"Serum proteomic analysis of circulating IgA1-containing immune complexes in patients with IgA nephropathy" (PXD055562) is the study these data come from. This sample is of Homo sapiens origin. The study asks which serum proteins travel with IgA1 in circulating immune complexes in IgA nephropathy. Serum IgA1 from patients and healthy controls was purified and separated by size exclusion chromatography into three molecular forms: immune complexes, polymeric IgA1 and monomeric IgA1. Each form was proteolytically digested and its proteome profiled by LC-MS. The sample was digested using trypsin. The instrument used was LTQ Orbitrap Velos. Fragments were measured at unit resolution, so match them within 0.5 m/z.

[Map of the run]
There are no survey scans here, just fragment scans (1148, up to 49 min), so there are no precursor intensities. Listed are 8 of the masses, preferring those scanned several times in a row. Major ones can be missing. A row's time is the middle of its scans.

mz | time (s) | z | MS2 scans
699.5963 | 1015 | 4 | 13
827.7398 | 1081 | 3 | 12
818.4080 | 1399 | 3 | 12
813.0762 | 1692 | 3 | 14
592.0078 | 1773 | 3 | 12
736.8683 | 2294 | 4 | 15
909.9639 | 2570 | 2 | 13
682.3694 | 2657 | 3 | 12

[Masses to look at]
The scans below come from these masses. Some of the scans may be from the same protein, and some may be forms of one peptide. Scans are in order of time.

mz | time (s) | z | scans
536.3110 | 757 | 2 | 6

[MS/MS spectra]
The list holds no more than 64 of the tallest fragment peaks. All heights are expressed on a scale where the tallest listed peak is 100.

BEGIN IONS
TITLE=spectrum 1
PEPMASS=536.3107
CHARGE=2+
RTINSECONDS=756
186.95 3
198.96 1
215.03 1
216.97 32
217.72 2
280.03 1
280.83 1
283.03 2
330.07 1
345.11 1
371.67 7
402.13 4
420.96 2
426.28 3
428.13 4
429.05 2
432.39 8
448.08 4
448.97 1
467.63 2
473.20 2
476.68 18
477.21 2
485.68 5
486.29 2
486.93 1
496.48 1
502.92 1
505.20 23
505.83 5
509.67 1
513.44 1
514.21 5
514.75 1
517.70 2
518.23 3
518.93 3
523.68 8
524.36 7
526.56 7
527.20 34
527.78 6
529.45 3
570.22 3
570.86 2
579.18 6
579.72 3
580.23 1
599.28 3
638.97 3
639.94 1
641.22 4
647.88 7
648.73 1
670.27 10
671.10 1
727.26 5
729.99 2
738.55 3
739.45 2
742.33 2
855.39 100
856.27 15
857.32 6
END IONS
Plausible peptides:
  TIDRLAGKPT 0.99
Source protein: a variant or close relative of Immunoglobulin heavy constant alpha 1 (IGHA1, P01876)
Peak annotations: 855.39 = b8+ | 527.20 = prec-H2O++ | 216.97 = y2+ | 476.68 = b9++ or y9-H2O++ | 856.27 = b8+ isotope | 670.27 = b6+ | 371.67 = y7++ | 485.68 = y9++ | 727.26 = b7+ | 402.13 = y4+ | 599.28 = b5+ | 186.95 = a2+ | 671.10 = b6+ isotope

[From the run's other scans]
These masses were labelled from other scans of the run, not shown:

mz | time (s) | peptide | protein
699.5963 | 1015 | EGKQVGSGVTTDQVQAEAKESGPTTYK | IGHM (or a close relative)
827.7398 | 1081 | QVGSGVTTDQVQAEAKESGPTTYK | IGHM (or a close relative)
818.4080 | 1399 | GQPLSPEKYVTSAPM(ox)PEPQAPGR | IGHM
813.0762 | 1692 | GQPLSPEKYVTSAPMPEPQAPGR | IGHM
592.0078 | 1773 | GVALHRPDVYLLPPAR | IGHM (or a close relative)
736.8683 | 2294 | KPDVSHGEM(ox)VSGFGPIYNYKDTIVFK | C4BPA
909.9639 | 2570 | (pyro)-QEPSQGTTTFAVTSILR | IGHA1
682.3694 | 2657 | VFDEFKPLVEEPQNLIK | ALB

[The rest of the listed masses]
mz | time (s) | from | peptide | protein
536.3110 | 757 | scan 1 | TIDRLAGKPT | a variant or close relative of IGHA1